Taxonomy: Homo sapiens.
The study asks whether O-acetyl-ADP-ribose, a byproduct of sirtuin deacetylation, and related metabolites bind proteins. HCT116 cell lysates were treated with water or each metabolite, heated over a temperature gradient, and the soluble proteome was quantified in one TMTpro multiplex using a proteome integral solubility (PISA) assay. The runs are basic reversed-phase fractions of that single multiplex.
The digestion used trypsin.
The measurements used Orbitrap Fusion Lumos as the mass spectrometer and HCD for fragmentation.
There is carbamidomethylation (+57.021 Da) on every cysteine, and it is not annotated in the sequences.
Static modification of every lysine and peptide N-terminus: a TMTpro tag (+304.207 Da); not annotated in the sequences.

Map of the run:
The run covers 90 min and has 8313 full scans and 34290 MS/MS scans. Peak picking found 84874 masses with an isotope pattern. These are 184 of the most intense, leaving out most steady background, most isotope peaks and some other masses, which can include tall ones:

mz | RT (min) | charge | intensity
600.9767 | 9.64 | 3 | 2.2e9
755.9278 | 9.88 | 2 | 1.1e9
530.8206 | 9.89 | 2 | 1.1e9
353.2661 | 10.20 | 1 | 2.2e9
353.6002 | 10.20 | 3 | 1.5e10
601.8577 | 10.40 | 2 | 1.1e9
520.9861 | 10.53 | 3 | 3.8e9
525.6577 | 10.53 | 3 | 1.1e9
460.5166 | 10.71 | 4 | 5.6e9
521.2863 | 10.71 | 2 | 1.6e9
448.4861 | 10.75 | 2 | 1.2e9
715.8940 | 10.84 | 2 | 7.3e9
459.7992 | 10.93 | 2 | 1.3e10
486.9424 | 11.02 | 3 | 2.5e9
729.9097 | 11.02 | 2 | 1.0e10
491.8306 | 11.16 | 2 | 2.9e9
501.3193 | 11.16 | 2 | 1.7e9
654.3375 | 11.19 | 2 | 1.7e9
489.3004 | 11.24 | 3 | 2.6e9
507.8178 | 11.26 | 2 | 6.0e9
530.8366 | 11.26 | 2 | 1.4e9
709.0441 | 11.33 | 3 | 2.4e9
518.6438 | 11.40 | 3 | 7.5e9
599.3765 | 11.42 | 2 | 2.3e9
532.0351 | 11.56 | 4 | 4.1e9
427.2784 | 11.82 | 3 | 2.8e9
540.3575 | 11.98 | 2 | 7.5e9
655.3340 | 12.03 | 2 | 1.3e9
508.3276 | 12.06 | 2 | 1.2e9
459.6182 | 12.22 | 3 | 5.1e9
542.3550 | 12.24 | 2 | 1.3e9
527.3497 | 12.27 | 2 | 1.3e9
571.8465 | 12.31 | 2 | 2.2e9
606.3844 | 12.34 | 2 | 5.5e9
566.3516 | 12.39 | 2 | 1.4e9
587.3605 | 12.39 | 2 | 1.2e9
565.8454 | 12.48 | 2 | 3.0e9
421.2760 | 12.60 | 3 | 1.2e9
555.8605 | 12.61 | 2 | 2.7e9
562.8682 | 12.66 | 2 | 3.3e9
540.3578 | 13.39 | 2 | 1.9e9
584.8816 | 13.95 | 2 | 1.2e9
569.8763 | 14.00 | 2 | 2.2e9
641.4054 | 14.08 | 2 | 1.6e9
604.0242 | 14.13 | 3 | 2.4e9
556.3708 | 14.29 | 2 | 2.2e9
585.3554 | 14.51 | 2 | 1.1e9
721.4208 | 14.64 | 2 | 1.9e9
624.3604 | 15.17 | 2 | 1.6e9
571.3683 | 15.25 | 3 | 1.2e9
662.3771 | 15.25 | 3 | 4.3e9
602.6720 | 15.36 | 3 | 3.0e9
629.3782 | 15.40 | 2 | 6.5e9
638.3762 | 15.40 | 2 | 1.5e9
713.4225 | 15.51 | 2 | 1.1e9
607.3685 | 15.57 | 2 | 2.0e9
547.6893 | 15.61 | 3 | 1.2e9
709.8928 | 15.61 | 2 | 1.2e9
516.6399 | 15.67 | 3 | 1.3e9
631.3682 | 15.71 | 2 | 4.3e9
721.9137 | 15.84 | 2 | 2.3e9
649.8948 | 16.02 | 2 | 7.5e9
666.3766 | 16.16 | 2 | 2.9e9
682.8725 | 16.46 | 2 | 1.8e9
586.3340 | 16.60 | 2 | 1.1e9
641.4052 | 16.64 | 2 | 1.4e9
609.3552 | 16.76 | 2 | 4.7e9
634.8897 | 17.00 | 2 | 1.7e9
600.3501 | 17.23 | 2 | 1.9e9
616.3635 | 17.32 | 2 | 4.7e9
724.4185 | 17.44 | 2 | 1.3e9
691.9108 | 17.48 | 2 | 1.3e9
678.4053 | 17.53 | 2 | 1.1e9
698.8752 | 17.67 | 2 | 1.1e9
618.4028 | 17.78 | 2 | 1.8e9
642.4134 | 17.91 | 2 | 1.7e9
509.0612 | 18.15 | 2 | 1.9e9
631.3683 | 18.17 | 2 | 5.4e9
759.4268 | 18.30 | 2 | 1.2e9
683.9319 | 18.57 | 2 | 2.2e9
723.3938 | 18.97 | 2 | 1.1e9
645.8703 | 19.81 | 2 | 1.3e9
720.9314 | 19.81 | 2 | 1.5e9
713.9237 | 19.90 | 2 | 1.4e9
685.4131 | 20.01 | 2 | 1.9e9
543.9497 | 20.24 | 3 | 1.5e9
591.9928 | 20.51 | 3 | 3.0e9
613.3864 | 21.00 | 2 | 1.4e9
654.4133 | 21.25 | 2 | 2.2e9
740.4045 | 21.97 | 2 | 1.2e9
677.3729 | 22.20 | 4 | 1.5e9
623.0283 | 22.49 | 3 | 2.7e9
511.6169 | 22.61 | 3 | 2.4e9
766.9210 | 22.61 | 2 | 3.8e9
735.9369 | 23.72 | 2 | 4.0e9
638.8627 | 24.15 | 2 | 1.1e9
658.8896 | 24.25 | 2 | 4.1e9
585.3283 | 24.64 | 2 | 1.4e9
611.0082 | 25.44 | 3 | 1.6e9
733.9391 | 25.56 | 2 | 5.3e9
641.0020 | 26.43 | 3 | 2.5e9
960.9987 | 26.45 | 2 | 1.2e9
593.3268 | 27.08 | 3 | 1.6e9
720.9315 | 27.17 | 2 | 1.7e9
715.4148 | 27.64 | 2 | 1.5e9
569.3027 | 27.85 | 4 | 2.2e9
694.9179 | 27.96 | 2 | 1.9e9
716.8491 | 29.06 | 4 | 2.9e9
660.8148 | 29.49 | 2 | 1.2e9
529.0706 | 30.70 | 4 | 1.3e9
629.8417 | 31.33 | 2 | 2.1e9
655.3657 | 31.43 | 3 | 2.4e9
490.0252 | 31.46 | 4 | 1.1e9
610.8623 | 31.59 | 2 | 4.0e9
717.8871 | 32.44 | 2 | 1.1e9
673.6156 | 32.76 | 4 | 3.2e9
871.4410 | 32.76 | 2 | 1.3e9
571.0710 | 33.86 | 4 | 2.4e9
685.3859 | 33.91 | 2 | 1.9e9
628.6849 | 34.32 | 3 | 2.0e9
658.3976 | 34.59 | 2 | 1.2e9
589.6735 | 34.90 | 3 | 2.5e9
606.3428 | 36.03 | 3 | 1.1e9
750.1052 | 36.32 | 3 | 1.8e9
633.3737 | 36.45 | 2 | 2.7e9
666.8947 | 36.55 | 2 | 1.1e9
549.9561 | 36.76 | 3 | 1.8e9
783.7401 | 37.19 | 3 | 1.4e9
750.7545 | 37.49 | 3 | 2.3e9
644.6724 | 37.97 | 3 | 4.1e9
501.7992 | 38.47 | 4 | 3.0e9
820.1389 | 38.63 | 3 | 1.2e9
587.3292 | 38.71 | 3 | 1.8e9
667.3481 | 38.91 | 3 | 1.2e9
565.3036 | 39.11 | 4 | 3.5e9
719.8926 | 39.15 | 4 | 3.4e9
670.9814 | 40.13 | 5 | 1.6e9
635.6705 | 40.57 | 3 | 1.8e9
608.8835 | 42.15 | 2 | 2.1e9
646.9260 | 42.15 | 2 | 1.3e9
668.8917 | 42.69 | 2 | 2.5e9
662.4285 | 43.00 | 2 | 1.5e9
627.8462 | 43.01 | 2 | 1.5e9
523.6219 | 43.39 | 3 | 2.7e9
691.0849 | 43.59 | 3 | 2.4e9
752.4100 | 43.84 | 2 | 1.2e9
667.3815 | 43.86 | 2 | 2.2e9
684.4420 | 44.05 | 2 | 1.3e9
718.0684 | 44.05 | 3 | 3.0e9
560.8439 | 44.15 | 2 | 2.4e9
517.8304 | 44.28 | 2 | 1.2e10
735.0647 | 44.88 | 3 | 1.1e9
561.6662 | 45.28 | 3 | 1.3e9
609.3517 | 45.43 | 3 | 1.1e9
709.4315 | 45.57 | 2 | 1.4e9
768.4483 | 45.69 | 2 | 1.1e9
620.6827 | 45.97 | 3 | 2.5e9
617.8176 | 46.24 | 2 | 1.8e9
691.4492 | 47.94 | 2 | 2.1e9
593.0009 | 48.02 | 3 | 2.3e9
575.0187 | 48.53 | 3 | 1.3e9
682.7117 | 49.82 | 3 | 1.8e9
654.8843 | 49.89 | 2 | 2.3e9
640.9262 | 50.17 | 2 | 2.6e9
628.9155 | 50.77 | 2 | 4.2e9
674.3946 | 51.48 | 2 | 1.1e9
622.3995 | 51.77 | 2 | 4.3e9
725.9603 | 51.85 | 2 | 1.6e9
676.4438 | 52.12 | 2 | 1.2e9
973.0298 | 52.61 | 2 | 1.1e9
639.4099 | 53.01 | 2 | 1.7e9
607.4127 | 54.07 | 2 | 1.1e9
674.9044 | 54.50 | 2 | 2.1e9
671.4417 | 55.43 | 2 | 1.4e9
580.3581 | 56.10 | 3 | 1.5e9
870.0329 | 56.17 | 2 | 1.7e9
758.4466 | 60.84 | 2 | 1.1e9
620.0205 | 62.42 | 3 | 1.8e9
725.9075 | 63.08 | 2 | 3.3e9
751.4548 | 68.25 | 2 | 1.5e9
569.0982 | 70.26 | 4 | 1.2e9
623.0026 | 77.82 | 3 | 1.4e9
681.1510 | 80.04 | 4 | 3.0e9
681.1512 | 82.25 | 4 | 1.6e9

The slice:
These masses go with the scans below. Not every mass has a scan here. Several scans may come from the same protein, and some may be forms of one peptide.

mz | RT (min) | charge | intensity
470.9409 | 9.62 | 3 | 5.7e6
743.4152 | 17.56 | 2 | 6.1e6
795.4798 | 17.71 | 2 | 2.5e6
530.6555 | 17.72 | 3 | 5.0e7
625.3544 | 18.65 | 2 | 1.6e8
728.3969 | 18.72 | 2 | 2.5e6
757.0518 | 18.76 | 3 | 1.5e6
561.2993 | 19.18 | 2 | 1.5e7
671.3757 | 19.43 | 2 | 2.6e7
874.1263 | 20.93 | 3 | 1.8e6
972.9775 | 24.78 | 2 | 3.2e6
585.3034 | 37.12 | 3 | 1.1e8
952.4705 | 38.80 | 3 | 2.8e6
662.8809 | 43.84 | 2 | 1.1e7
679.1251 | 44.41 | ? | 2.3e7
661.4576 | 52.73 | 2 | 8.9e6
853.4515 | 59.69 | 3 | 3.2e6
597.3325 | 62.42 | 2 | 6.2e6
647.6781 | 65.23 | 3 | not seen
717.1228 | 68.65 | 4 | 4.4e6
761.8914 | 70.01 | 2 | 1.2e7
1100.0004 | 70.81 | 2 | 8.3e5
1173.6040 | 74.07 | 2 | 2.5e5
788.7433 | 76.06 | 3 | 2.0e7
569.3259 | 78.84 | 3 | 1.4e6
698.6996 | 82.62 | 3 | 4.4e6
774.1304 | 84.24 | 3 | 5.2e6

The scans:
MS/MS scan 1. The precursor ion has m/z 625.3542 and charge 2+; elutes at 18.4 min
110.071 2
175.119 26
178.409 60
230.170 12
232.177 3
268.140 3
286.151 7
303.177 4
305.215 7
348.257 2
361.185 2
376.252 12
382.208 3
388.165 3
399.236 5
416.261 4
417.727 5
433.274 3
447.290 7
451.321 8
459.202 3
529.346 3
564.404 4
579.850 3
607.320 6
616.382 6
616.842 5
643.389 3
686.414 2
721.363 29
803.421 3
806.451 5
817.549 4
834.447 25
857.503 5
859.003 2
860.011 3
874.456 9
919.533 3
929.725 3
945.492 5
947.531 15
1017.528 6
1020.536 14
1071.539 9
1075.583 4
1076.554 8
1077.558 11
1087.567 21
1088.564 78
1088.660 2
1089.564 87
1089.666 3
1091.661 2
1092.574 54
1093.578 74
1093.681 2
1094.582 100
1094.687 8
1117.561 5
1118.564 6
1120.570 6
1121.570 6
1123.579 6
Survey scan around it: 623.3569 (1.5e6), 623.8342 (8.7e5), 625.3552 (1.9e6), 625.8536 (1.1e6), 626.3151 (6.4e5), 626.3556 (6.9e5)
Peptide candidates:
1) AACNLLQR, secure
From: ATP-dependent 6-phosphofructokinase, platelet type (PFKP, Q01813)
Interpreted peaks:
- y(1), 175.119
- y(2)-17, 286.151
- y(2), 303.177
- whole tag, 305.215
- a(1), 348.257
- b(1), 376.252
- CNL internal, 388.165
- y(3)-17, 399.236
- y(3), 416.261
- b(2), 447.290
- ACNL internal, 459.202
- y(4), 529.346
- b(3), 607.320
- precursor-17^2, 616.842
- y(5), 643.389
- b(4), 721.363
- y(6), 803.421
- a(5), 806.451
- b(5), 834.447
- y(7), 874.456
- a(6), 919.533
- b(6), 947.531
- b(7), 1075.583

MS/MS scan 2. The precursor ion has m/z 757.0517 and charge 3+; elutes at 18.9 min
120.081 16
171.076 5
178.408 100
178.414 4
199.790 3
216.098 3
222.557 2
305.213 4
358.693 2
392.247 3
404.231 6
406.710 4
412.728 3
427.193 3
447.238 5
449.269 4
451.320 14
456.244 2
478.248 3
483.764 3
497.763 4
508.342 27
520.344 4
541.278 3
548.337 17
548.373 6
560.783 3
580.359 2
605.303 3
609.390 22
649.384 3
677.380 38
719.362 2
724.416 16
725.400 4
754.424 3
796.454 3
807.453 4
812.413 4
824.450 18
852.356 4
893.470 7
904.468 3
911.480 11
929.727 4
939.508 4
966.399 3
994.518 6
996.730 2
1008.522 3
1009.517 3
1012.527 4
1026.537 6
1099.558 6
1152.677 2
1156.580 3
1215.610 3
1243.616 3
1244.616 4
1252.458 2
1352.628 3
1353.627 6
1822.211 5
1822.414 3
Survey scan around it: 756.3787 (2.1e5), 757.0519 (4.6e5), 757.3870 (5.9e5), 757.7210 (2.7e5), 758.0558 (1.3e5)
Peptide candidates:
1) SGVEFSTSGSSNTDTGK, secure
From: Non-selective voltage-gated ion channel VDAC2 (VDAC2, P45880)
Interpreted peaks:
- imm. F, 120.081
- NT internal, 216.098
- whole tag, 305.213
- b(1), 392.247
- y(5)-18^2, 404.231
- b(2), 449.269
- y(1), 451.320
- y(2), 508.342
- a(3), 520.344
- b(3), 548.337
- y(3), 609.390
- a(4), 649.384
- b(4), 677.380
- y(4), 724.416
- a(5), 796.454
- y(5)-18, 807.453
- b(5), 824.450
- b(6)-18, 893.470
- b(6), 911.480
- y(6), 939.508
- b(7)-18, 994.518
- y(7)-18, 1008.522
- y(7)-17, 1009.517
- b(7), 1012.527
- y(7), 1026.537
- b(8), 1099.558
- b(9), 1156.580
- b(10), 1243.616
- b(10) iso1, 1244.616

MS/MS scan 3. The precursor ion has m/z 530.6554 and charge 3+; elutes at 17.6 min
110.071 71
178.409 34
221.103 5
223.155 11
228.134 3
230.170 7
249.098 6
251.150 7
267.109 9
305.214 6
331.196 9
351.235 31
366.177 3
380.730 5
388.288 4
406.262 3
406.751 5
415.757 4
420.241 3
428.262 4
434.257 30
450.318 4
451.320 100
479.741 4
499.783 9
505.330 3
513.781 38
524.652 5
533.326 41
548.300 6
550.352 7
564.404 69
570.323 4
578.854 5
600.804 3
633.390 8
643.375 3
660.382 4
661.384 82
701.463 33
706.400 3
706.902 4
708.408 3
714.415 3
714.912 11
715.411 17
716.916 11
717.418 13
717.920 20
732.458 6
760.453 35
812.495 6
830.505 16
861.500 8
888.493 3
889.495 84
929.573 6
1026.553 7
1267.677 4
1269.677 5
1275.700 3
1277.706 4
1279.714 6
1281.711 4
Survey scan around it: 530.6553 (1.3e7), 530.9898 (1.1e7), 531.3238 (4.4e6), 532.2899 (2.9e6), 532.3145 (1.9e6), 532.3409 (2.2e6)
Peptide candidates:
1) EVQVEHIK, secure
From: Carboxymethylenebutenolidase homolog (CMBL, Q96DG6)
Interpreted peaks:
- imm. H, 110.071
- HI-28 internal, 223.155
- VQ internal, 228.134
- EH-18 internal, 249.098
- HI internal, 251.150
- EH internal, 267.109
- whole tag, 305.214
- y(3)^2, 351.235
- VEH internal, 366.177
- a(1), 406.262
- y(4)-18^2, 406.751
- y(4)^2, 415.757
- b(1), 434.257
- y(1), 451.320
- a(2), 505.330
- b(6)^2, 513.781
- precursor-18^3, 524.652
- b(2), 533.326
- y(2), 564.404
- b(7)^2, 570.323
- y(7)^2, 578.854
- a(3), 633.390
- b(3)-18, 643.375
- b(3), 661.384
- y(3), 701.463
- a(4), 732.458
- b(4), 760.453
- y(4)-18, 812.495
- y(4), 830.505
- a(5), 861.500
- b(5), 889.495
- y(5), 929.573
- b(6), 1026.553

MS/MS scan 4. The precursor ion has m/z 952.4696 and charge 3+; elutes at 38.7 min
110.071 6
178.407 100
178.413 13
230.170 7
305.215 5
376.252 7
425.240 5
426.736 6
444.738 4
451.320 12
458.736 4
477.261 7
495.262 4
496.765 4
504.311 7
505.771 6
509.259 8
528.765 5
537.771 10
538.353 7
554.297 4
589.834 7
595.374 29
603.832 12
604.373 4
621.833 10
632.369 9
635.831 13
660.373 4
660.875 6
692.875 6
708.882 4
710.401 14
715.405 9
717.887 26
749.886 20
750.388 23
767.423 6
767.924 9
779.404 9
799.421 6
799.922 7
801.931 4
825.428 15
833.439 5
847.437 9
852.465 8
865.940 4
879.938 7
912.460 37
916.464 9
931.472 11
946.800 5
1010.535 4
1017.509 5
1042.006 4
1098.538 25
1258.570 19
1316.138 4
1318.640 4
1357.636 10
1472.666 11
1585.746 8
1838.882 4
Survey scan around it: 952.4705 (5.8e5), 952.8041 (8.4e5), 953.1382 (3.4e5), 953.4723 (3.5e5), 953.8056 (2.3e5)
Peptide candidates:
1) AQQM[+15.9949]HTGPVLDVCWSDDGSK, secure
From: mRNA export factor RAE1 (RAE1, P78406)
Interpreted peaks:
- imm. H, 110.071
- whole tag, 305.215
- b(1), 376.252
- PVLD internal, 425.240
- y(1), 451.320
- b(5)^2, 458.736
- b(2), 504.311
- b(6)^2, 509.259
- b(7)-18^2, 528.765
- b(7)^2, 537.771
- y(2), 538.353
- y(3), 595.374
- a(3), 604.373
- b(3), 632.369
- b(9)^2, 635.831
- y(4), 710.401
- b(4)-64, 715.405
- b(11)^2, 749.886
- b(11)^2 iso1, 750.388
- b(4), 779.404
- b(12)^2, 799.421
- b(12)^2 iso1, 799.922
- y(5), 825.428
- b(5)-64, 852.465
- y(6), 912.460
- b(5), 916.464
- precursor-17^3, 946.800
- b(7)-64, 1010.535
- b(6), 1017.509
- y(7), 1098.538
- y(8), 1258.570
- y(9), 1357.636
- y(10), 1472.666
- y(11), 1585.746
- y(14), 1838.882

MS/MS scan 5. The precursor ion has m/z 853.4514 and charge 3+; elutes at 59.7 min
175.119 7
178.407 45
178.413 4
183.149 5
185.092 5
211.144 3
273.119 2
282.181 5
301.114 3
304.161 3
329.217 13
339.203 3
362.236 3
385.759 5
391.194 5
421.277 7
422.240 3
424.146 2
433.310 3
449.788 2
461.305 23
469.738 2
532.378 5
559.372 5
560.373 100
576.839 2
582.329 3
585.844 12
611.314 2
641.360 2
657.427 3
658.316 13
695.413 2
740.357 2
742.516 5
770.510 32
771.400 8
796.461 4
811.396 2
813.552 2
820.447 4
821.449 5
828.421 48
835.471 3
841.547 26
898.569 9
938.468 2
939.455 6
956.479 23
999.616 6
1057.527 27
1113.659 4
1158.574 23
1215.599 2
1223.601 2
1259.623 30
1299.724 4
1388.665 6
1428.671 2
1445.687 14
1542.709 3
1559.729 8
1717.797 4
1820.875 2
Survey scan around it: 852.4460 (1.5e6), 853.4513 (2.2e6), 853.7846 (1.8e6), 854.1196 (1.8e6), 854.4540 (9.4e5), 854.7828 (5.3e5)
Peptide candidates: unknown

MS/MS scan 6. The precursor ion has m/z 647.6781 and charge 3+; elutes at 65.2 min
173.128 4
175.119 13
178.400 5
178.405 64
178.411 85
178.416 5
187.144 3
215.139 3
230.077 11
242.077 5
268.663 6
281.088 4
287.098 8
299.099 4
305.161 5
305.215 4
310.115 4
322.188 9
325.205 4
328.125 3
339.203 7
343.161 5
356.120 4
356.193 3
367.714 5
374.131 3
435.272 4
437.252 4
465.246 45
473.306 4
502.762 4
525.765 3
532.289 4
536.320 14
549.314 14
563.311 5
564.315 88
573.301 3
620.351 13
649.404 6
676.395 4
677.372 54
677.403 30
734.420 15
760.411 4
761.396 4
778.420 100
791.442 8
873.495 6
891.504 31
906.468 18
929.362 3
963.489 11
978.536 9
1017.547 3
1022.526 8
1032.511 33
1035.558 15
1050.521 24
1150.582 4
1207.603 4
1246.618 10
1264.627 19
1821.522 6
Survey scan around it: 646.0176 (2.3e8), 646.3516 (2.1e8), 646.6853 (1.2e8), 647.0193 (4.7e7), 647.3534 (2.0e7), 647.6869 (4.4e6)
Peptide candidates:
1) CVIGGDGSLTGANLFR, favoured
2) CVIGGDGSLTGANIFR, outside chance
The I/L forms fit the peaks equally well.
From: ATP-dependent 6-phosphofructokinase, platelet type (PFKP, Q01813) (or a close relative)
Interpreted peaks for the first candidate:
- y(1), 175.119
- LT-28 internal, 187.144
- LT internal, 215.139
- GGD internal, 230.077
- GGDG internal, 287.098
- y(2)-17, 305.161
- whole tag, 305.215
- y(2), 322.188
- IGGD internal, 343.161
- GANL internal, 356.193
- y(3), 435.272
- a(1), 437.252
- b(1), 465.246
- y(4)-17, 532.289
- a(2), 536.320
- y(4), 549.314
- b(2), 564.315
- y(5), 620.351
- a(3), 649.404
- y(6), 677.372
- b(3), 677.403
- b(4), 734.420
- y(7)-18, 760.411
- y(7)-17, 761.396
- y(7), 778.420
- b(5), 791.442
- y(8)-18, 873.495
- y(8), 891.504
- b(6), 906.468
- b(7), 963.489
- y(9), 978.536
- y(10)-18, 1017.547
- a(8), 1022.526
- b(8)-18, 1032.511
- y(10), 1035.558
- b(8), 1050.521
- y(11), 1150.582
- y(12), 1207.603
- y(13), 1264.627

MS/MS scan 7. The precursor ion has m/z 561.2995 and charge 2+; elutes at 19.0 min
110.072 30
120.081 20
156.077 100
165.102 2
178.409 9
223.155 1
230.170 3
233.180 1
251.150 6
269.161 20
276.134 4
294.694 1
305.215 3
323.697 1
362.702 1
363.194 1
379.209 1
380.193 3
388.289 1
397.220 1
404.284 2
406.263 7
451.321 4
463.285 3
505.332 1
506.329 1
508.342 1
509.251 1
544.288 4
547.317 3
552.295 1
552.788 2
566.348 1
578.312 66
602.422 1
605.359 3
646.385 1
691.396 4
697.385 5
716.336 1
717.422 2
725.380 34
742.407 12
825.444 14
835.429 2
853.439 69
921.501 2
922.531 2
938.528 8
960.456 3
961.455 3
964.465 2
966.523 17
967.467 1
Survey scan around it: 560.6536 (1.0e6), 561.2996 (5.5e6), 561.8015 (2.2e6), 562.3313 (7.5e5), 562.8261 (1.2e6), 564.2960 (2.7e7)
Peptide candidates:
1) TGDFQLH, secure
From: Non-selective voltage-gated ion channel VDAC2 (VDAC2, P45880)
Interpreted peaks:
- imm. H, 110.072
- imm. F, 120.081
- y(1), 156.077
- y(2)-18, 251.150
- y(2), 269.161
- FQ internal, 276.134
- whole tag, 305.215
- y(3)-18, 379.209
- y(3)-17, 380.193
- y(3), 397.220
- b(1), 406.263
- b(2), 463.285
- y(4), 544.288
- precursor-18^2, 552.295
- precursor-17^2, 552.788
- b(3), 578.312
- a(4), 697.385
- y(6), 716.336
- b(4), 725.380
- a(5), 825.444
- b(5)-18, 835.429
- b(5), 853.439
- a(6), 938.528
- b(6), 966.523

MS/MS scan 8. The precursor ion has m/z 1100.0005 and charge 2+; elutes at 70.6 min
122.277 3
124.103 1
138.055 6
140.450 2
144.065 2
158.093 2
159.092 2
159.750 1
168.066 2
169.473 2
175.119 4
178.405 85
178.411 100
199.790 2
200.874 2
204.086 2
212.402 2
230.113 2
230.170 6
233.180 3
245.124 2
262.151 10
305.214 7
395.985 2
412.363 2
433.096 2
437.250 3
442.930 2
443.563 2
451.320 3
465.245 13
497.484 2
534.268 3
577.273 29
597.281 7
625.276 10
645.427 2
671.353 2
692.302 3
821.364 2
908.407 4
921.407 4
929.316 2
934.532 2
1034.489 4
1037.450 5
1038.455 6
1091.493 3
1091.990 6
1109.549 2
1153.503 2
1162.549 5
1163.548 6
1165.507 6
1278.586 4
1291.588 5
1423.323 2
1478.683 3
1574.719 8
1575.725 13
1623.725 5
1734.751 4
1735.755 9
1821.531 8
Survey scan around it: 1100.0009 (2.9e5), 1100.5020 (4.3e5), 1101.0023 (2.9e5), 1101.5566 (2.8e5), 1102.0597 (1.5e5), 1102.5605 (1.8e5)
Peptide candidates:
1) CCPWEQLTQDWESR, secure
From: Ribonucleases P/MRP protein subunit POP1 (POP1, Q99575)
Interpreted peaks:
- y(1)-17, 158.093
- imm. W, 159.092
- y(1), 175.119
- y(2)-17, 245.124
- y(2), 262.151
- whole tag, 305.214
- a(1), 437.250
- b(1), 465.245
- y(4), 577.273
- a(2), 597.281
- b(2), 625.276
- y(5), 692.302
- b(4), 908.407
- y(7), 921.407
- y(8), 1034.489
- b(5), 1037.450
- b(5) iso1, 1038.455
- precursor-17^2, 1091.493
- precursor-17^2 iso1, 1091.990
- y(9), 1162.549
- y(9) iso1, 1163.548
- b(6), 1165.507
- b(7), 1278.586
- y(10), 1291.588
- y(12), 1574.719
- y(12) iso1, 1575.725
- y(13), 1734.751

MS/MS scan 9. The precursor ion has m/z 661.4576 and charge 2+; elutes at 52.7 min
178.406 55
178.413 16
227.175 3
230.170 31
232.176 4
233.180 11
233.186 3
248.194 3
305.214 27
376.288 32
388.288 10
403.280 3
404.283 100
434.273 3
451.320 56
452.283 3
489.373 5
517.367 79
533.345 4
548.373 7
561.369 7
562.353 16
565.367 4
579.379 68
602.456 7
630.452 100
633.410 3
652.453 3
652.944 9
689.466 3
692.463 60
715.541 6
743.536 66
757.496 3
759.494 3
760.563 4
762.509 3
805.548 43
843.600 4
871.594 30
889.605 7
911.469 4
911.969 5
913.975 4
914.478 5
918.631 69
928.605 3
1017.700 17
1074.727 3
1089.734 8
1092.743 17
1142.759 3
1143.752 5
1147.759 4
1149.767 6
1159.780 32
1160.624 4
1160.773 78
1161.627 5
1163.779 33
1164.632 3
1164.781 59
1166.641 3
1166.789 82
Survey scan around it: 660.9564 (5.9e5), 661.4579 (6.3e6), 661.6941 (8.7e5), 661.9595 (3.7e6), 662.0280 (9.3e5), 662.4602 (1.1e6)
Peptide candidates:
1) VLLLAGK, probable
From: Methionine aminopeptidase 1D, mitochondrial (METAP1D, Q6UB28)
Interpreted peaks:
- LL internal, 227.175
- whole tag, 305.214
- a(1), 376.288
- y(5)^2, 403.280
- b(1), 404.283
- y(1), 451.320
- a(2), 489.373
- b(2), 517.367
- y(3)-18, 561.369
- y(3)-17, 562.353
- y(3), 579.379
- a(3), 602.456
- b(3), 630.452
- precursor-18^2, 652.453
- precursor-17^2, 652.944
- y(4), 692.463
- a(4), 715.541
- b(4), 743.536
- y(5), 805.548
- a(6), 843.600
- b(6), 871.594
- y(6), 918.631

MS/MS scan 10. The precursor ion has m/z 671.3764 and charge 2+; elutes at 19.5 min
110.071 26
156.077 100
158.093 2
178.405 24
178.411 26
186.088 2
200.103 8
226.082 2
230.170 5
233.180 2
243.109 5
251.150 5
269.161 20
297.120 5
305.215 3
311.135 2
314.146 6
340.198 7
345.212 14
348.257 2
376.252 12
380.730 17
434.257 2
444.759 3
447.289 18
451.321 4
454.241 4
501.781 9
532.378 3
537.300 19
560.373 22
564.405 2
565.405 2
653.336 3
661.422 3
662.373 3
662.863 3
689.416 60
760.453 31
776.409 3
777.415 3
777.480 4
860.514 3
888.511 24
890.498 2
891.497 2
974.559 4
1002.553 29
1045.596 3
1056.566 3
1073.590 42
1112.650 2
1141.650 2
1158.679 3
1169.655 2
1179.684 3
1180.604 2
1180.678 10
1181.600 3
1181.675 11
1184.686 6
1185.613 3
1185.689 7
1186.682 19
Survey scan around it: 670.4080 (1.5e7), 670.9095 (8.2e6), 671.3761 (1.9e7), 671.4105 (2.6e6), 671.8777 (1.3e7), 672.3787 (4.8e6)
Peptide candidates:
1) AALEAQNALH, secure
From: CUGBP Elav-like family member 1 (CELF1, Q92879) (or a close relative)
Interpreted peaks:
- imm. H, 110.071
- y(1), 156.077
- NA-28 internal, 158.093
- NA internal, 186.088
- AQ internal, 200.103
- QN internal, 243.109
- y(2)-18, 251.150
- y(2), 269.161
- whole tag, 305.215
- AQN internal, 314.146
- y(3), 340.198
- a(1), 348.257
- b(1), 376.252
- b(2), 447.289
- y(4), 454.241
- a(3), 532.378
- b(3), 560.373
- y(6), 653.336
- a(4), 661.422
- precursor-18^2, 662.373
- precursor-17^2, 662.863
- b(4), 689.416
- b(5), 760.453
- a(6), 860.514
- b(6), 888.511
- a(7), 974.559
- b(7), 1002.553
- a(8), 1045.596
- b(8)-17, 1056.566
- b(8), 1073.590
- a(9), 1158.679
- b(9)-17, 1169.655
- b(9), 1186.682

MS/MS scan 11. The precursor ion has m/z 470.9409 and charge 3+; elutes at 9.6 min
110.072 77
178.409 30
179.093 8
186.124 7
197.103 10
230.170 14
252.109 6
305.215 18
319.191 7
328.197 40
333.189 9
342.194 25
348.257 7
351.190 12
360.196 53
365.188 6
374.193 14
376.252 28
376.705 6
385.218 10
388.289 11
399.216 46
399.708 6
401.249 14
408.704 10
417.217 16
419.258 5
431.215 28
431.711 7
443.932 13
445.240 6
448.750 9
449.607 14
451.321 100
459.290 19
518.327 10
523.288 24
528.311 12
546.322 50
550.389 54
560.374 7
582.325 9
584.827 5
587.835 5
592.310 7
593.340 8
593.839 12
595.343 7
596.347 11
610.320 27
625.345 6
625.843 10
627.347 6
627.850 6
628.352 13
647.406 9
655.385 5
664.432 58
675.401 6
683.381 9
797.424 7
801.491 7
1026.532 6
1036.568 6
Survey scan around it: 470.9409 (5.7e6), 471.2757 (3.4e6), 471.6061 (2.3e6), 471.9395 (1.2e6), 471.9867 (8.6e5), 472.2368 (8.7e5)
Peptide candidates:
1) AM[+15.9949]SHNVK, secure
From: Ribonucleases P/MRP protein subunit POP1 (POP1, Q99575)
Interpreted peaks:
- imm. H, 110.072
- HN internal, 252.109
- whole tag, 305.215
- a(1), 348.257
- b(4)-18^2, 365.188
- b(4)^2, 374.193
- b(1), 376.252
- y(4)^2, 401.249
- b(5)^2, 431.215
- precursor-64^3, 449.607
- y(1), 451.321
- b(2)-64, 459.290
- b(2), 523.288
- b(3)-64, 546.322
- y(2), 550.389
- a(3), 582.325
- b(3)-18, 592.310
- b(3), 610.320
- y(3)-17, 647.406
- y(3), 664.432
- b(4)-64, 683.381
- b(5)-64, 797.424
- y(4), 801.491

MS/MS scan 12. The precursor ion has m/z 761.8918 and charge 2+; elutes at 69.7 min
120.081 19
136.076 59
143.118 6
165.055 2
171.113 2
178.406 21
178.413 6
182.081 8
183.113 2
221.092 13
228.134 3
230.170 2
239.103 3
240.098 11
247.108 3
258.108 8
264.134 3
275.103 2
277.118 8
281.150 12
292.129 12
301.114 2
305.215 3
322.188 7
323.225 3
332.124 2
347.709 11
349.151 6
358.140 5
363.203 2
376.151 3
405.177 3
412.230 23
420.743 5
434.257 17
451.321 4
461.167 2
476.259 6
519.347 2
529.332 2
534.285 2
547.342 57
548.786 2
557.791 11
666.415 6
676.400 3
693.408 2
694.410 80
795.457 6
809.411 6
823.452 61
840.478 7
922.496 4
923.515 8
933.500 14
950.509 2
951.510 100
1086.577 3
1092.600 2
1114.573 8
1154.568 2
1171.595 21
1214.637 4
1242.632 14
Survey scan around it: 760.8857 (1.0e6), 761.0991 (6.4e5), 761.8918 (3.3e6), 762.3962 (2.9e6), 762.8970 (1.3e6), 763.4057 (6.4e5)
Peptide candidates:
1) ELFEQYGAVY, secure
From: CUGBP Elav-like family member 1 (CELF1, Q92879)
Interpreted peaks:
- imm. F, 120.081
- imm. Y, 136.076
- AV-28 internal, 143.118
- AV internal, 171.113
- y(1), 182.081
- YG internal, 221.092
- GAV internal, 228.134
- EQ-18 internal, 240.098
- EQ internal, 258.108
- QY-28 internal, 264.134
- FE internal, 277.118
- y(2), 281.150
- QY internal, 292.129
- whole tag, 305.215
- QYG internal, 349.151
- FEQ internal, 405.177
- b(1), 434.257
- a(2), 519.347
- b(2)-18, 529.332
- b(2), 547.342
- a(3), 666.415
- b(3)-18, 676.400
- b(3), 694.410
- a(4), 795.457
- b(4), 823.452
- a(5), 923.515
- b(5)-18, 933.500
- b(5), 951.510
- a(6), 1086.577
- b(6), 1114.573
- b(7)-17, 1154.568
- b(7), 1171.595
- a(8), 1214.637
- b(8), 1242.632

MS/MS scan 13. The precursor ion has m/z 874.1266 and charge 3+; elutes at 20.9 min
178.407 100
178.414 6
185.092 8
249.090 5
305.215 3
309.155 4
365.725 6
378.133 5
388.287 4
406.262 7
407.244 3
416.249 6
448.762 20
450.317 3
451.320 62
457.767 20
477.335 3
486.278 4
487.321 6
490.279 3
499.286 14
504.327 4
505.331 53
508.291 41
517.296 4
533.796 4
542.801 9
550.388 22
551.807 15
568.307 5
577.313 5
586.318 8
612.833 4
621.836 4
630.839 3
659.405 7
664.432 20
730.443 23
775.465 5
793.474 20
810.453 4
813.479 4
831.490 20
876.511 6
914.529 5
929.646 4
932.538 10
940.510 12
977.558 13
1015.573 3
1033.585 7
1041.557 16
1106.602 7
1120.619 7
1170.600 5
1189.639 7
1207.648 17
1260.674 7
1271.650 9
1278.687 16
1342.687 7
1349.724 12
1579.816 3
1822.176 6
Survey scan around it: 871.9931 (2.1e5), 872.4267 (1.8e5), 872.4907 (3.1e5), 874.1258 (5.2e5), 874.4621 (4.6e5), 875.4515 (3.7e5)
Peptide candidates:
1) TVPGATTTSSAATETM[+15.9949]ENVK, secure
From: Transcription initiation factor TFIID subunit 4 (TAF4, O00268)
Interpreted peaks:
- TM[+15.9949] internal, 249.090
- whole tag, 305.215
- ETM[+15.9949] internal, 378.133
- b(1), 406.262
- y(1), 451.320
- a(2), 477.335
- b(2)-18, 487.321
- b(2), 505.331
- y(2), 550.388
- b(4), 659.405
- y(3), 664.432
- b(5), 730.443
- y(4)-18, 775.465
- y(4), 793.474
- b(6)-18, 813.479
- b(6), 831.490
- y(5)-64, 876.511
- b(7)-18, 914.529
- b(7), 932.538
- y(5), 940.510
- y(6)-64, 977.558
- b(8)-18, 1015.573
- b(8), 1033.585
- y(6), 1041.557
- y(7)-64, 1106.602
- b(9), 1120.619
- y(7), 1170.600
- b(10)-18, 1189.639
- b(10), 1207.648
- b(11)-18, 1260.674
- y(8), 1271.650
- b(11), 1278.687
- y(9), 1342.687
- b(12), 1349.724
- b(14), 1579.816

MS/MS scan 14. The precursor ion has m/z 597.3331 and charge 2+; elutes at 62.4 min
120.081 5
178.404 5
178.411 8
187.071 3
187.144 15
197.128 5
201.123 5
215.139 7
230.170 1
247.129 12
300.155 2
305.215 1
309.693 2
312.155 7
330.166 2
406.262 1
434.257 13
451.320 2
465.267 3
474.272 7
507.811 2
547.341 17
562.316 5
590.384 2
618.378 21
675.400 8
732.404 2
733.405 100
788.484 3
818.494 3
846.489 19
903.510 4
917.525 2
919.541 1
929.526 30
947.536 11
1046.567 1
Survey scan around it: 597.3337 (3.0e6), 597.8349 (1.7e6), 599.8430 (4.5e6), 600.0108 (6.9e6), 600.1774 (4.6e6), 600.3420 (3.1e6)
Peptide candidates:
1) ELADITLD, secure
From: Ubiquitin-conjugating enzyme E2 E1 (UBE2E1, P51965)
Interpreted peaks:
- AD internal, 187.071
- IT-28 internal, 187.144
- IT-18 internal, 197.128
- IT internal, 215.139
- y(2), 247.129
- LAD internal, 300.155
- whole tag, 305.215
- y(3)-18, 330.166
- a(1), 406.262
- b(1), 434.257
- b(2), 547.341
- a(3), 590.384
- b(3), 618.378
- b(4), 733.405
- a(5), 818.494
- b(5), 846.489
- a(6), 919.541
- b(6)-18, 929.526
- b(6), 947.536

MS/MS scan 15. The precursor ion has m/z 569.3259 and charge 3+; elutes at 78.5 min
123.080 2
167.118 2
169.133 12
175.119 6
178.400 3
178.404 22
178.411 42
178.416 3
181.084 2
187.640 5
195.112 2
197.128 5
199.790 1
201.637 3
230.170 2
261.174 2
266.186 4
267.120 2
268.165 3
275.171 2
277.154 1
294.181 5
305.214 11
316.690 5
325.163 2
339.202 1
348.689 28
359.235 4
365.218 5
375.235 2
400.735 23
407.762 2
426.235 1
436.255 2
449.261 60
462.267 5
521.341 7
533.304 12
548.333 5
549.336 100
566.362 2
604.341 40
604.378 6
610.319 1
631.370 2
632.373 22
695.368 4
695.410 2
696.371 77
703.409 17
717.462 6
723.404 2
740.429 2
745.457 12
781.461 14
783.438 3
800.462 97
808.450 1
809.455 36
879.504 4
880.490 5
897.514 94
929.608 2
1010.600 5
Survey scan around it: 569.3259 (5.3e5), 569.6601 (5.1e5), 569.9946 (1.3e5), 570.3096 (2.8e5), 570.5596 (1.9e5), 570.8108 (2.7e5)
Peptide candidates:
1) PFM[+15.9949]LPPVAASSLR, secure
From: Kit ligand (KITLG, P21583)
Interpreted peaks:
- PP-28 internal, 167.118
- PV-28 internal, 169.133
- y(1), 175.119
- PP internal, 195.112
- PV internal, 197.128
- PVA internal, 268.165
- PPV internal, 294.181
- whole tag, 305.214
- PVAA internal, 339.202
- PPVA internal, 365.218
- y(3), 375.235
- y(8)^2, 400.735
- PVAAS internal, 426.235
- PPVAA internal, 436.255
- y(9)^2, 449.261
- y(4), 462.267
- a(2), 521.341
- y(5), 533.304
- b(2), 549.336
- y(6), 604.341
- b(3)-64, 632.373
- b(3), 696.371
- y(7), 703.409
- b(4)-64, 745.457
- a(4), 781.461
- y(8)-17, 783.438
- y(8), 800.462
- b(4), 809.455
- y(9)-18, 879.504
- y(9)-17, 880.490
- y(9), 897.514
- y(10), 1010.600

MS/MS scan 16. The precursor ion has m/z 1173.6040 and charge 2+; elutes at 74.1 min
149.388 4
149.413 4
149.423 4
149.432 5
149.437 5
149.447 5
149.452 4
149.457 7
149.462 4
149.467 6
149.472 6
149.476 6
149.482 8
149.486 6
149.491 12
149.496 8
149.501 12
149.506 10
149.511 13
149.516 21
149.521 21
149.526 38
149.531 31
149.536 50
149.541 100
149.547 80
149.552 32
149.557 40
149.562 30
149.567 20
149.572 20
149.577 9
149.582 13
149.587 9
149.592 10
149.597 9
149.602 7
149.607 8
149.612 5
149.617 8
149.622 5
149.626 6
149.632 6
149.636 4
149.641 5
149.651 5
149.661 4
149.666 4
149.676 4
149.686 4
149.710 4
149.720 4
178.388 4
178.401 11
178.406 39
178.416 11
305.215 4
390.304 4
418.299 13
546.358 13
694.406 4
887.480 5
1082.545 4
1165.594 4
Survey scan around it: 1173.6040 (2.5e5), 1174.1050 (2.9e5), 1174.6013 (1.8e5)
Peptide candidates:
1) IQPEDMFVCDINEK, probable
From: Methylthioribulose-1-phosphate dehydratase (APIP, Q96GX9)
Interpreted peaks:
- whole tag, 305.215
- a(1), 390.304
- b(1), 418.299
- b(2), 546.358
- y(3), 694.406
- b(5), 887.480
- y(6), 1082.545
- b(7), 1165.594

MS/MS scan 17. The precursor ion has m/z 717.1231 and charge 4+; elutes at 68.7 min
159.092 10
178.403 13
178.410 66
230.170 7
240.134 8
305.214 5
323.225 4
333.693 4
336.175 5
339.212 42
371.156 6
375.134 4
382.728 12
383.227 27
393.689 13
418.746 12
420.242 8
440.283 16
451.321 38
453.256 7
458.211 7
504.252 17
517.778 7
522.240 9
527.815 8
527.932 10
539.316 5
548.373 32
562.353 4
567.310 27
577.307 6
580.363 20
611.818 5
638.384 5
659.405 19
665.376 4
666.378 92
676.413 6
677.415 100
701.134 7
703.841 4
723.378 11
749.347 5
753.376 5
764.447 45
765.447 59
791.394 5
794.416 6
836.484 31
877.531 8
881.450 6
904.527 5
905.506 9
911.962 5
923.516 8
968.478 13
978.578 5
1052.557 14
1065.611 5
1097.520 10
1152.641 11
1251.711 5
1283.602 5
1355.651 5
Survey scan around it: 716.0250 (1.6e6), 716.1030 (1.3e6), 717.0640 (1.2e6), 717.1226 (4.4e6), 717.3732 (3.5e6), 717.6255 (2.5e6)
Peptide candidates:
1) DFVVASETSDCVVSSTLSPEK, secure
From: Kit ligand (KITLG, P21583)
Interpreted peaks:
- whole tag, 305.214
- y(3)^2, 339.212
- DCV internal, 375.134
- y(4)^2, 382.728
- b(1), 420.242
- y(1), 451.321
- a(2), 539.316
- y(2)-18, 562.353
- b(2), 567.310
- y(2), 580.363
- a(3), 638.384
- y(3)-18, 659.405
- b(3), 666.378
- y(3), 677.415
- y(4), 764.447
- b(4), 765.447
- b(5), 836.484
- y(5), 877.531
- b(6)-18, 905.506
- b(6), 923.516
- y(6), 978.578
- b(7), 1052.557
- y(7), 1065.611
- y(8), 1152.641
- y(9), 1251.711

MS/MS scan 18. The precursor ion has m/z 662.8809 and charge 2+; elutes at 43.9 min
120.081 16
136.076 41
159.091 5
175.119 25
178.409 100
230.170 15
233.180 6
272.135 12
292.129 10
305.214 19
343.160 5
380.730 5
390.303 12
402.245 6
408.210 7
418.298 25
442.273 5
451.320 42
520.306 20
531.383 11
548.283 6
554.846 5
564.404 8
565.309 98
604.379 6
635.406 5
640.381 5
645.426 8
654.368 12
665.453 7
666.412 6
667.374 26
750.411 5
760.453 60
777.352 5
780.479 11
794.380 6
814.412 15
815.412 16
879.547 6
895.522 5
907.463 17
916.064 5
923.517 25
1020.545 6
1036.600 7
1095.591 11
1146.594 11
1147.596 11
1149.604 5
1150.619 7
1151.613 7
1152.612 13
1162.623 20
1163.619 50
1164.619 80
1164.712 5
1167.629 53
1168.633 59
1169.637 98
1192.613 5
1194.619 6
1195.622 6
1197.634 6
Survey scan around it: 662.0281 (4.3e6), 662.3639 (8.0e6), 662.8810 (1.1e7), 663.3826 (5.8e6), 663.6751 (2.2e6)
Peptide candidates:
1) LLNDYLNR, secure
From: E3 ubiquitin-protein ligase RNF123 (RNF123, Q5XPI4)
Interpreted peaks:
- imm. Y, 136.076
- y(1), 175.119
- y(2)-17, 272.135
- whole tag, 305.214
- LND internal, 343.160
- a(1), 390.303
- y(3), 402.245
- b(1), 418.298
- b(2), 531.383
- y(4)-17, 548.283
- y(4), 565.309
- b(3), 645.426
- precursor-17^2, 654.368
- b(4), 760.453
- y(6)-17, 777.352
- y(6), 794.380
- a(5), 895.522
- y(7), 907.463
- b(5), 923.517
- b(6), 1036.600
Probably co-isolated: TNFM[+15.9949]YQVDTLK, charge 3, m/z 662.03; its peaks: y(1) 451.320, b(2) 520.306, y(2) 564.404, y(3) 665.453, b(3) 667.374, y(4) 780.479, b(4) 814.412, y(5) 879.547

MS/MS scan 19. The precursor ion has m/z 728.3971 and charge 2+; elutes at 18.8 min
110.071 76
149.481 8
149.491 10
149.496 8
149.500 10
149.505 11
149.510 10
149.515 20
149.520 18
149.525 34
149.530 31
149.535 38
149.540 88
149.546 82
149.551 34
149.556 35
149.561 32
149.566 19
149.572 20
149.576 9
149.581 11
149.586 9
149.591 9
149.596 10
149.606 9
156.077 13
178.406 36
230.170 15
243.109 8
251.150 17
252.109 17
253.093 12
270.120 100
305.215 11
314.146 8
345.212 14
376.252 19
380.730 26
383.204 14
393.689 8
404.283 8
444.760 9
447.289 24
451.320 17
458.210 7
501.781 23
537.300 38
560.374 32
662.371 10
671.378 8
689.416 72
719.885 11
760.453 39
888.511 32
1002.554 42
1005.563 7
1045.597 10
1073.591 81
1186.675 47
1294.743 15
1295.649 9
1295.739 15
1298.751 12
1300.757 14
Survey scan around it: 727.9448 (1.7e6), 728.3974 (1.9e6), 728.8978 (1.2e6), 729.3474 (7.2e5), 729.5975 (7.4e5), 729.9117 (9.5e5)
Relative to scan 10, this peptide measures about 114.04 Da heavier. Shared peaks include that scan's b(2), b(3), b(4), b(5), b(6), b(7), b(8) and b(9). Shifted by that mass: scan 10's y(1) to 270.120 (y(2) here), y(2) to 383.204 (y(3) here).
Peptide candidates:
1) AALEAQNALHN, secure
From: CUGBP Elav-like family member 1 (CELF1, Q92879) (or a close relative)
Interpreted peaks:
- imm. H, 110.071
- y(2)-18, 252.109
- y(2)-17, 253.093
- y(2), 270.120
- whole tag, 305.215
- AQN internal, 314.146
- b(1), 376.252
- y(3), 383.204
- b(2), 447.289
- b(3), 560.374
- b(10)^2, 662.371
- b(4), 689.416
- precursor-17^2, 719.885
- b(5), 760.453
- b(6), 888.511
- b(7), 1002.554
- a(8), 1045.597
- b(8), 1073.591
- b(9), 1186.675

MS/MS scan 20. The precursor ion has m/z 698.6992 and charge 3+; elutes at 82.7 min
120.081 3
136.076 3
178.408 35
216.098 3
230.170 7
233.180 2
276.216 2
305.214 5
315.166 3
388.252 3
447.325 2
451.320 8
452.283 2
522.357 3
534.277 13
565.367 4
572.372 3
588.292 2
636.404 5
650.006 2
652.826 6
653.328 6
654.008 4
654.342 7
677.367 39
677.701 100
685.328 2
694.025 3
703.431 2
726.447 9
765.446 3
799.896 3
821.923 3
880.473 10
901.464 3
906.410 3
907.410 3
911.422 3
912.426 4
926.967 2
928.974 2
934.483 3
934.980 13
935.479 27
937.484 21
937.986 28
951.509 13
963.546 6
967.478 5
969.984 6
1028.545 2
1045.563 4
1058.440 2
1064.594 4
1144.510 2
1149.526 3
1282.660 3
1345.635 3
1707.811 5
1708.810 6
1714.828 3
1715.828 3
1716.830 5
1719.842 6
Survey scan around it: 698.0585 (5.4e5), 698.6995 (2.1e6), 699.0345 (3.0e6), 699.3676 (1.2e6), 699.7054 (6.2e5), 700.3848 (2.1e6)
Peptide candidates:
1) M[+15.9949]LAIYDGFDGFAK with a sodium ion in place of a proton (+21.982 Da) (unlocalised), uncertain
From: ATP-dependent 6-phosphofructokinase, platelet type (PFKP, Q01813), if the peptide is right
Interpreted peaks:
- imm. F, 120.081
- imm. Y, 136.076
- whole tag, 305.214
- y(1), 451.320
- y(2), 522.357
- y(7)^2, 534.277
- b(3)-64, 572.372
- precursor-64^3, 677.367
- y(4), 726.447
- y(12)^2, 821.923
- b(6)-64, 963.546
- y(9), 1345.635

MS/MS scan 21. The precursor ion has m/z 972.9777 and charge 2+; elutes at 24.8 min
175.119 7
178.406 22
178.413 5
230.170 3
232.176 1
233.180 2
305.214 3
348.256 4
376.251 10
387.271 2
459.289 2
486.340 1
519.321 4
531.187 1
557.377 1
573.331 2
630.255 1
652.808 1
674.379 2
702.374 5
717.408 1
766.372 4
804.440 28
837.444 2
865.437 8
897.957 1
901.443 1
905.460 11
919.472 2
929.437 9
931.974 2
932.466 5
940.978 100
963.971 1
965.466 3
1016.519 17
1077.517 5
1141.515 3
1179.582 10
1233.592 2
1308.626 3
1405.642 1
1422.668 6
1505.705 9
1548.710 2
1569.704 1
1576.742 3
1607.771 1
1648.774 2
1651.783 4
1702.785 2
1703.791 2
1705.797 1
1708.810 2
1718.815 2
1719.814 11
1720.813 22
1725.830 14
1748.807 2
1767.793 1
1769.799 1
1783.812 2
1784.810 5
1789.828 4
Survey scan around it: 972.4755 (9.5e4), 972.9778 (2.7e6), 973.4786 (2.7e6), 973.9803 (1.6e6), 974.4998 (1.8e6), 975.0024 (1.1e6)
Peptide candidates:
1) AM[+15.9949]NEYPDSCAVLVR, secure
From: Methylthioribulose-1-phosphate dehydratase (APIP, Q96GX9)
Interpreted peaks:
- y(1), 175.119
- whole tag, 305.214
- a(1), 348.256
- b(1), 376.251
- y(3), 387.271
- b(2)-64, 459.289
- y(4), 486.340
- PDSCA internal, 531.187
- y(5), 557.377
- b(3)-64, 573.331
- PDSCAV internal, 630.255
- b(4)-64, 702.374
- y(6), 717.408
- b(4), 766.372
- y(7), 804.440
- b(5)-64, 865.437
- a(5), 901.443
- y(8), 919.472
- b(5), 929.437
- precursor-64^2, 940.978
- precursor-18^2, 963.971
- y(9), 1016.519
- b(7)-64, 1077.517
- b(7), 1141.515
- y(10), 1179.582
- y(11), 1308.626
- y(12)-17, 1405.642
- y(12), 1422.668
- y(13)-64, 1505.705
- y(13), 1569.704
- b(12)-64, 1607.771

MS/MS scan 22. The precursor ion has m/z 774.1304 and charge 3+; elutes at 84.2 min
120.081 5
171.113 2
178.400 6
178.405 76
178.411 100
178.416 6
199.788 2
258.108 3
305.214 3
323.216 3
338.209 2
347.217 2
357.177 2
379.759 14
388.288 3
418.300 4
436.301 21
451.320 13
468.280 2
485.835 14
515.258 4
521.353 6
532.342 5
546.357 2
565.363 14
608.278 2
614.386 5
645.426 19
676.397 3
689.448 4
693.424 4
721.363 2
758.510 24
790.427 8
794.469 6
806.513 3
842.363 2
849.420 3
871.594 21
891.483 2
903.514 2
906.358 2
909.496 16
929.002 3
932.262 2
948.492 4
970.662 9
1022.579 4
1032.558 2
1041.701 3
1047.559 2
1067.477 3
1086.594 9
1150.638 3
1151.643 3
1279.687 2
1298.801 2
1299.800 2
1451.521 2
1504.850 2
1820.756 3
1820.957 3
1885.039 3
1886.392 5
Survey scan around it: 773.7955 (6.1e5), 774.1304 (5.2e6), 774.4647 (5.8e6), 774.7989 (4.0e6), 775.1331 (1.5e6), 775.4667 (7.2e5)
Peptide candidates:
1) LNIIIVAEGAIDTQNK, secure
From: ATP-dependent 6-phosphofructokinase, platelet type (PFKP, Q01813)
Interpreted peaks:
- AEG internal, 258.108
- whole tag, 305.214
- y(3)^2, 347.217
- VAEG internal, 357.177
- b(1), 418.300
- y(1), 451.320
- b(2), 532.342
- y(2), 565.363
- b(3), 645.426
- y(3)-17, 676.397
- y(3), 693.424
- b(4), 758.510
- y(4), 794.469
- b(5), 871.594
- y(5)-18, 891.483
- y(5), 909.496
- b(6), 970.662
- y(6), 1022.579
- b(7), 1041.701
- y(8), 1150.638
- y(8) iso1, 1151.643
- y(9), 1279.687
- b(10), 1298.801
- b(10) iso1, 1299.800

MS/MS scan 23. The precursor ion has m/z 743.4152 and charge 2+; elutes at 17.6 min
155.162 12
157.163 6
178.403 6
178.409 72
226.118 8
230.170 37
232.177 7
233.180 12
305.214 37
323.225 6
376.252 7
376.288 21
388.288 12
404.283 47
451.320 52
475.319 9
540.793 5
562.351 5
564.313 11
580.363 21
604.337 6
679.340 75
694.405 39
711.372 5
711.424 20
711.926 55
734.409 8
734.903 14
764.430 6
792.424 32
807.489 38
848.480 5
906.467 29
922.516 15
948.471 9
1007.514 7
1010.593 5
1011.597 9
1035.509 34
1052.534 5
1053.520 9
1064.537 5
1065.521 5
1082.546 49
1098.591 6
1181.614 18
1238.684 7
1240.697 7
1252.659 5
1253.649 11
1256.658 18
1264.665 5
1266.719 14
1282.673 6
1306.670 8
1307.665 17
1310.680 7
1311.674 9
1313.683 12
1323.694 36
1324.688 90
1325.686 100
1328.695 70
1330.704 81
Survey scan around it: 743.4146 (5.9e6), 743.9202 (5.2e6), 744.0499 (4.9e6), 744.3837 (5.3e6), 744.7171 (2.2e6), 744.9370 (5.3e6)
Peptide candidates:
1) VCDINEK, secure
From: Methylthioribulose-1-phosphate dehydratase (APIP, Q96GX9)
Interpreted peaks:
- whole tag, 305.214
- a(1), 376.288
- b(1), 404.283
- y(1), 451.320
- y(2)-18, 562.351
- b(2), 564.313
- y(2), 580.363
- b(3), 679.340
- y(3), 694.405
- precursor-18^2, 734.409
- precursor-17^2, 734.903
- a(4), 764.430
- b(4), 792.424
- y(4), 807.489
- b(5), 906.467
- y(5), 922.516
- a(6), 1007.514
- b(6), 1035.509
- y(6)-18, 1064.537
- y(6)-17, 1065.521
- y(6), 1082.546

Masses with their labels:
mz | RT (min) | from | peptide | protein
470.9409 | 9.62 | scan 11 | AM[+15.9949]SHNVK | POP1
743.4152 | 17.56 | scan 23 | VCDINEK | APIP
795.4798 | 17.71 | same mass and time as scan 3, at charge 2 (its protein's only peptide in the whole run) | EVQVEHIK | CMBL (rests on one peptide)
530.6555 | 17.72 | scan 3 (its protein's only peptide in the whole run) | EVQVEHIK | CMBL (rests on one peptide)
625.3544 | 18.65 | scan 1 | AACNLLQR | PFKP
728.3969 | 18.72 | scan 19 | AALEAQNALHN | CELF1 (or a close relative)
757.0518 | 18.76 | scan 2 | SGVEFSTSGSSNTDTGK | VDAC2
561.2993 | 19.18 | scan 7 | TGDFQLH | VDAC2
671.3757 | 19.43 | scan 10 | AALEAQNALH | CELF1 (or a close relative)
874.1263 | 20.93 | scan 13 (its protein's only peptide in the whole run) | TVPGATTTSSAATETM[+15.9949]ENVK | TAF4 (rests on one peptide)
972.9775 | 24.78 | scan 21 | AM[+15.9949]NEYPDSCAVLVR | APIP
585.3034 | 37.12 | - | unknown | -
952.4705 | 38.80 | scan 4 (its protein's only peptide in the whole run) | AQQM[+15.9949]HTGPVLDVCWSDDGSK | RAE1 (rests on one peptide)
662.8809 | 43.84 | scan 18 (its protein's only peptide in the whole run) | LLNDYLNR | RNF123 (rests on one peptide)
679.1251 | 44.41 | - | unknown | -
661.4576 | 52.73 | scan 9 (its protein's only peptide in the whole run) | VLLLAGK | METAP1D (rests on one peptide)
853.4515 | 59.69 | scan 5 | unknown | -
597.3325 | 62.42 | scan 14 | ELADITLD | UBE2E1
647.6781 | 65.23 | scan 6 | CVIGGDGSLTGANLFR (I or L uncertain) | PFKP (or a close relative)
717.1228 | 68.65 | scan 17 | DFVVASETSDCVVSSTLSPEK | KITLG
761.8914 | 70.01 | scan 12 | ELFEQYGAVY | CELF1
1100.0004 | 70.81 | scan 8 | CCPWEQLTQDWESR | POP1
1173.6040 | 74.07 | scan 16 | IQPEDMFVCDINEK | APIP
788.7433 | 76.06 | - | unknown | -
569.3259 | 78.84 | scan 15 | PFM[+15.9949]LPPVAASSLR | KITLG
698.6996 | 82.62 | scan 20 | M[+15.9949]LAIYDGFDGFAK with a sodium ion in place of a proton (+21.982 Da); the site is not settled (only a guess) | PFKP, if the peptide is right
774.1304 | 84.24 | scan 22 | LNIIIVAEGAIDTQNK | PFKP

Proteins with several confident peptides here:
- Scans 1, 6 and 22: 3 peptides of ATP-dependent 6-phosphofructokinase, platelet type (PFKP, Q01813). These scans cover residues 110-117, 123-138 and 266-281 of its 784 residues. 1 of the peptides could also come from a close relative. Scan 20 may belong here too.
- Scans 2 and 7: 2 peptides of Non-selective voltage-gated ion channel VDAC2 (VDAC2, P45880). These scans cover residues 48-64 and 186-192 of its 294 residues.
- Scans 8 and 11: 2 peptides of Ribonucleases P/MRP protein subunit POP1 (POP1, Q99575). These scans cover residues 143-149 and 705-718 of its 1024 residues.
- Scans 10, 12 and 19: 3 peptides of CUGBP Elav-like family member 1 (CELF1, Q92879). These scans cover residues 34-43 and 71-81 of its 486 residues. 2 of the peptides could also come from a close relative.
- Scans 15 and 17: 2 peptides of Kit ligand (KITLG, P21583). These scans cover residues 153-173 and 182-194 of its 273 residues.
- Scans 16, 21 and 23: 3 peptides of Methylthioribulose-1-phosphate dehydratase (APIP, Q96GX9). These scans cover residues 68-81 and 180-193 of its 242 residues.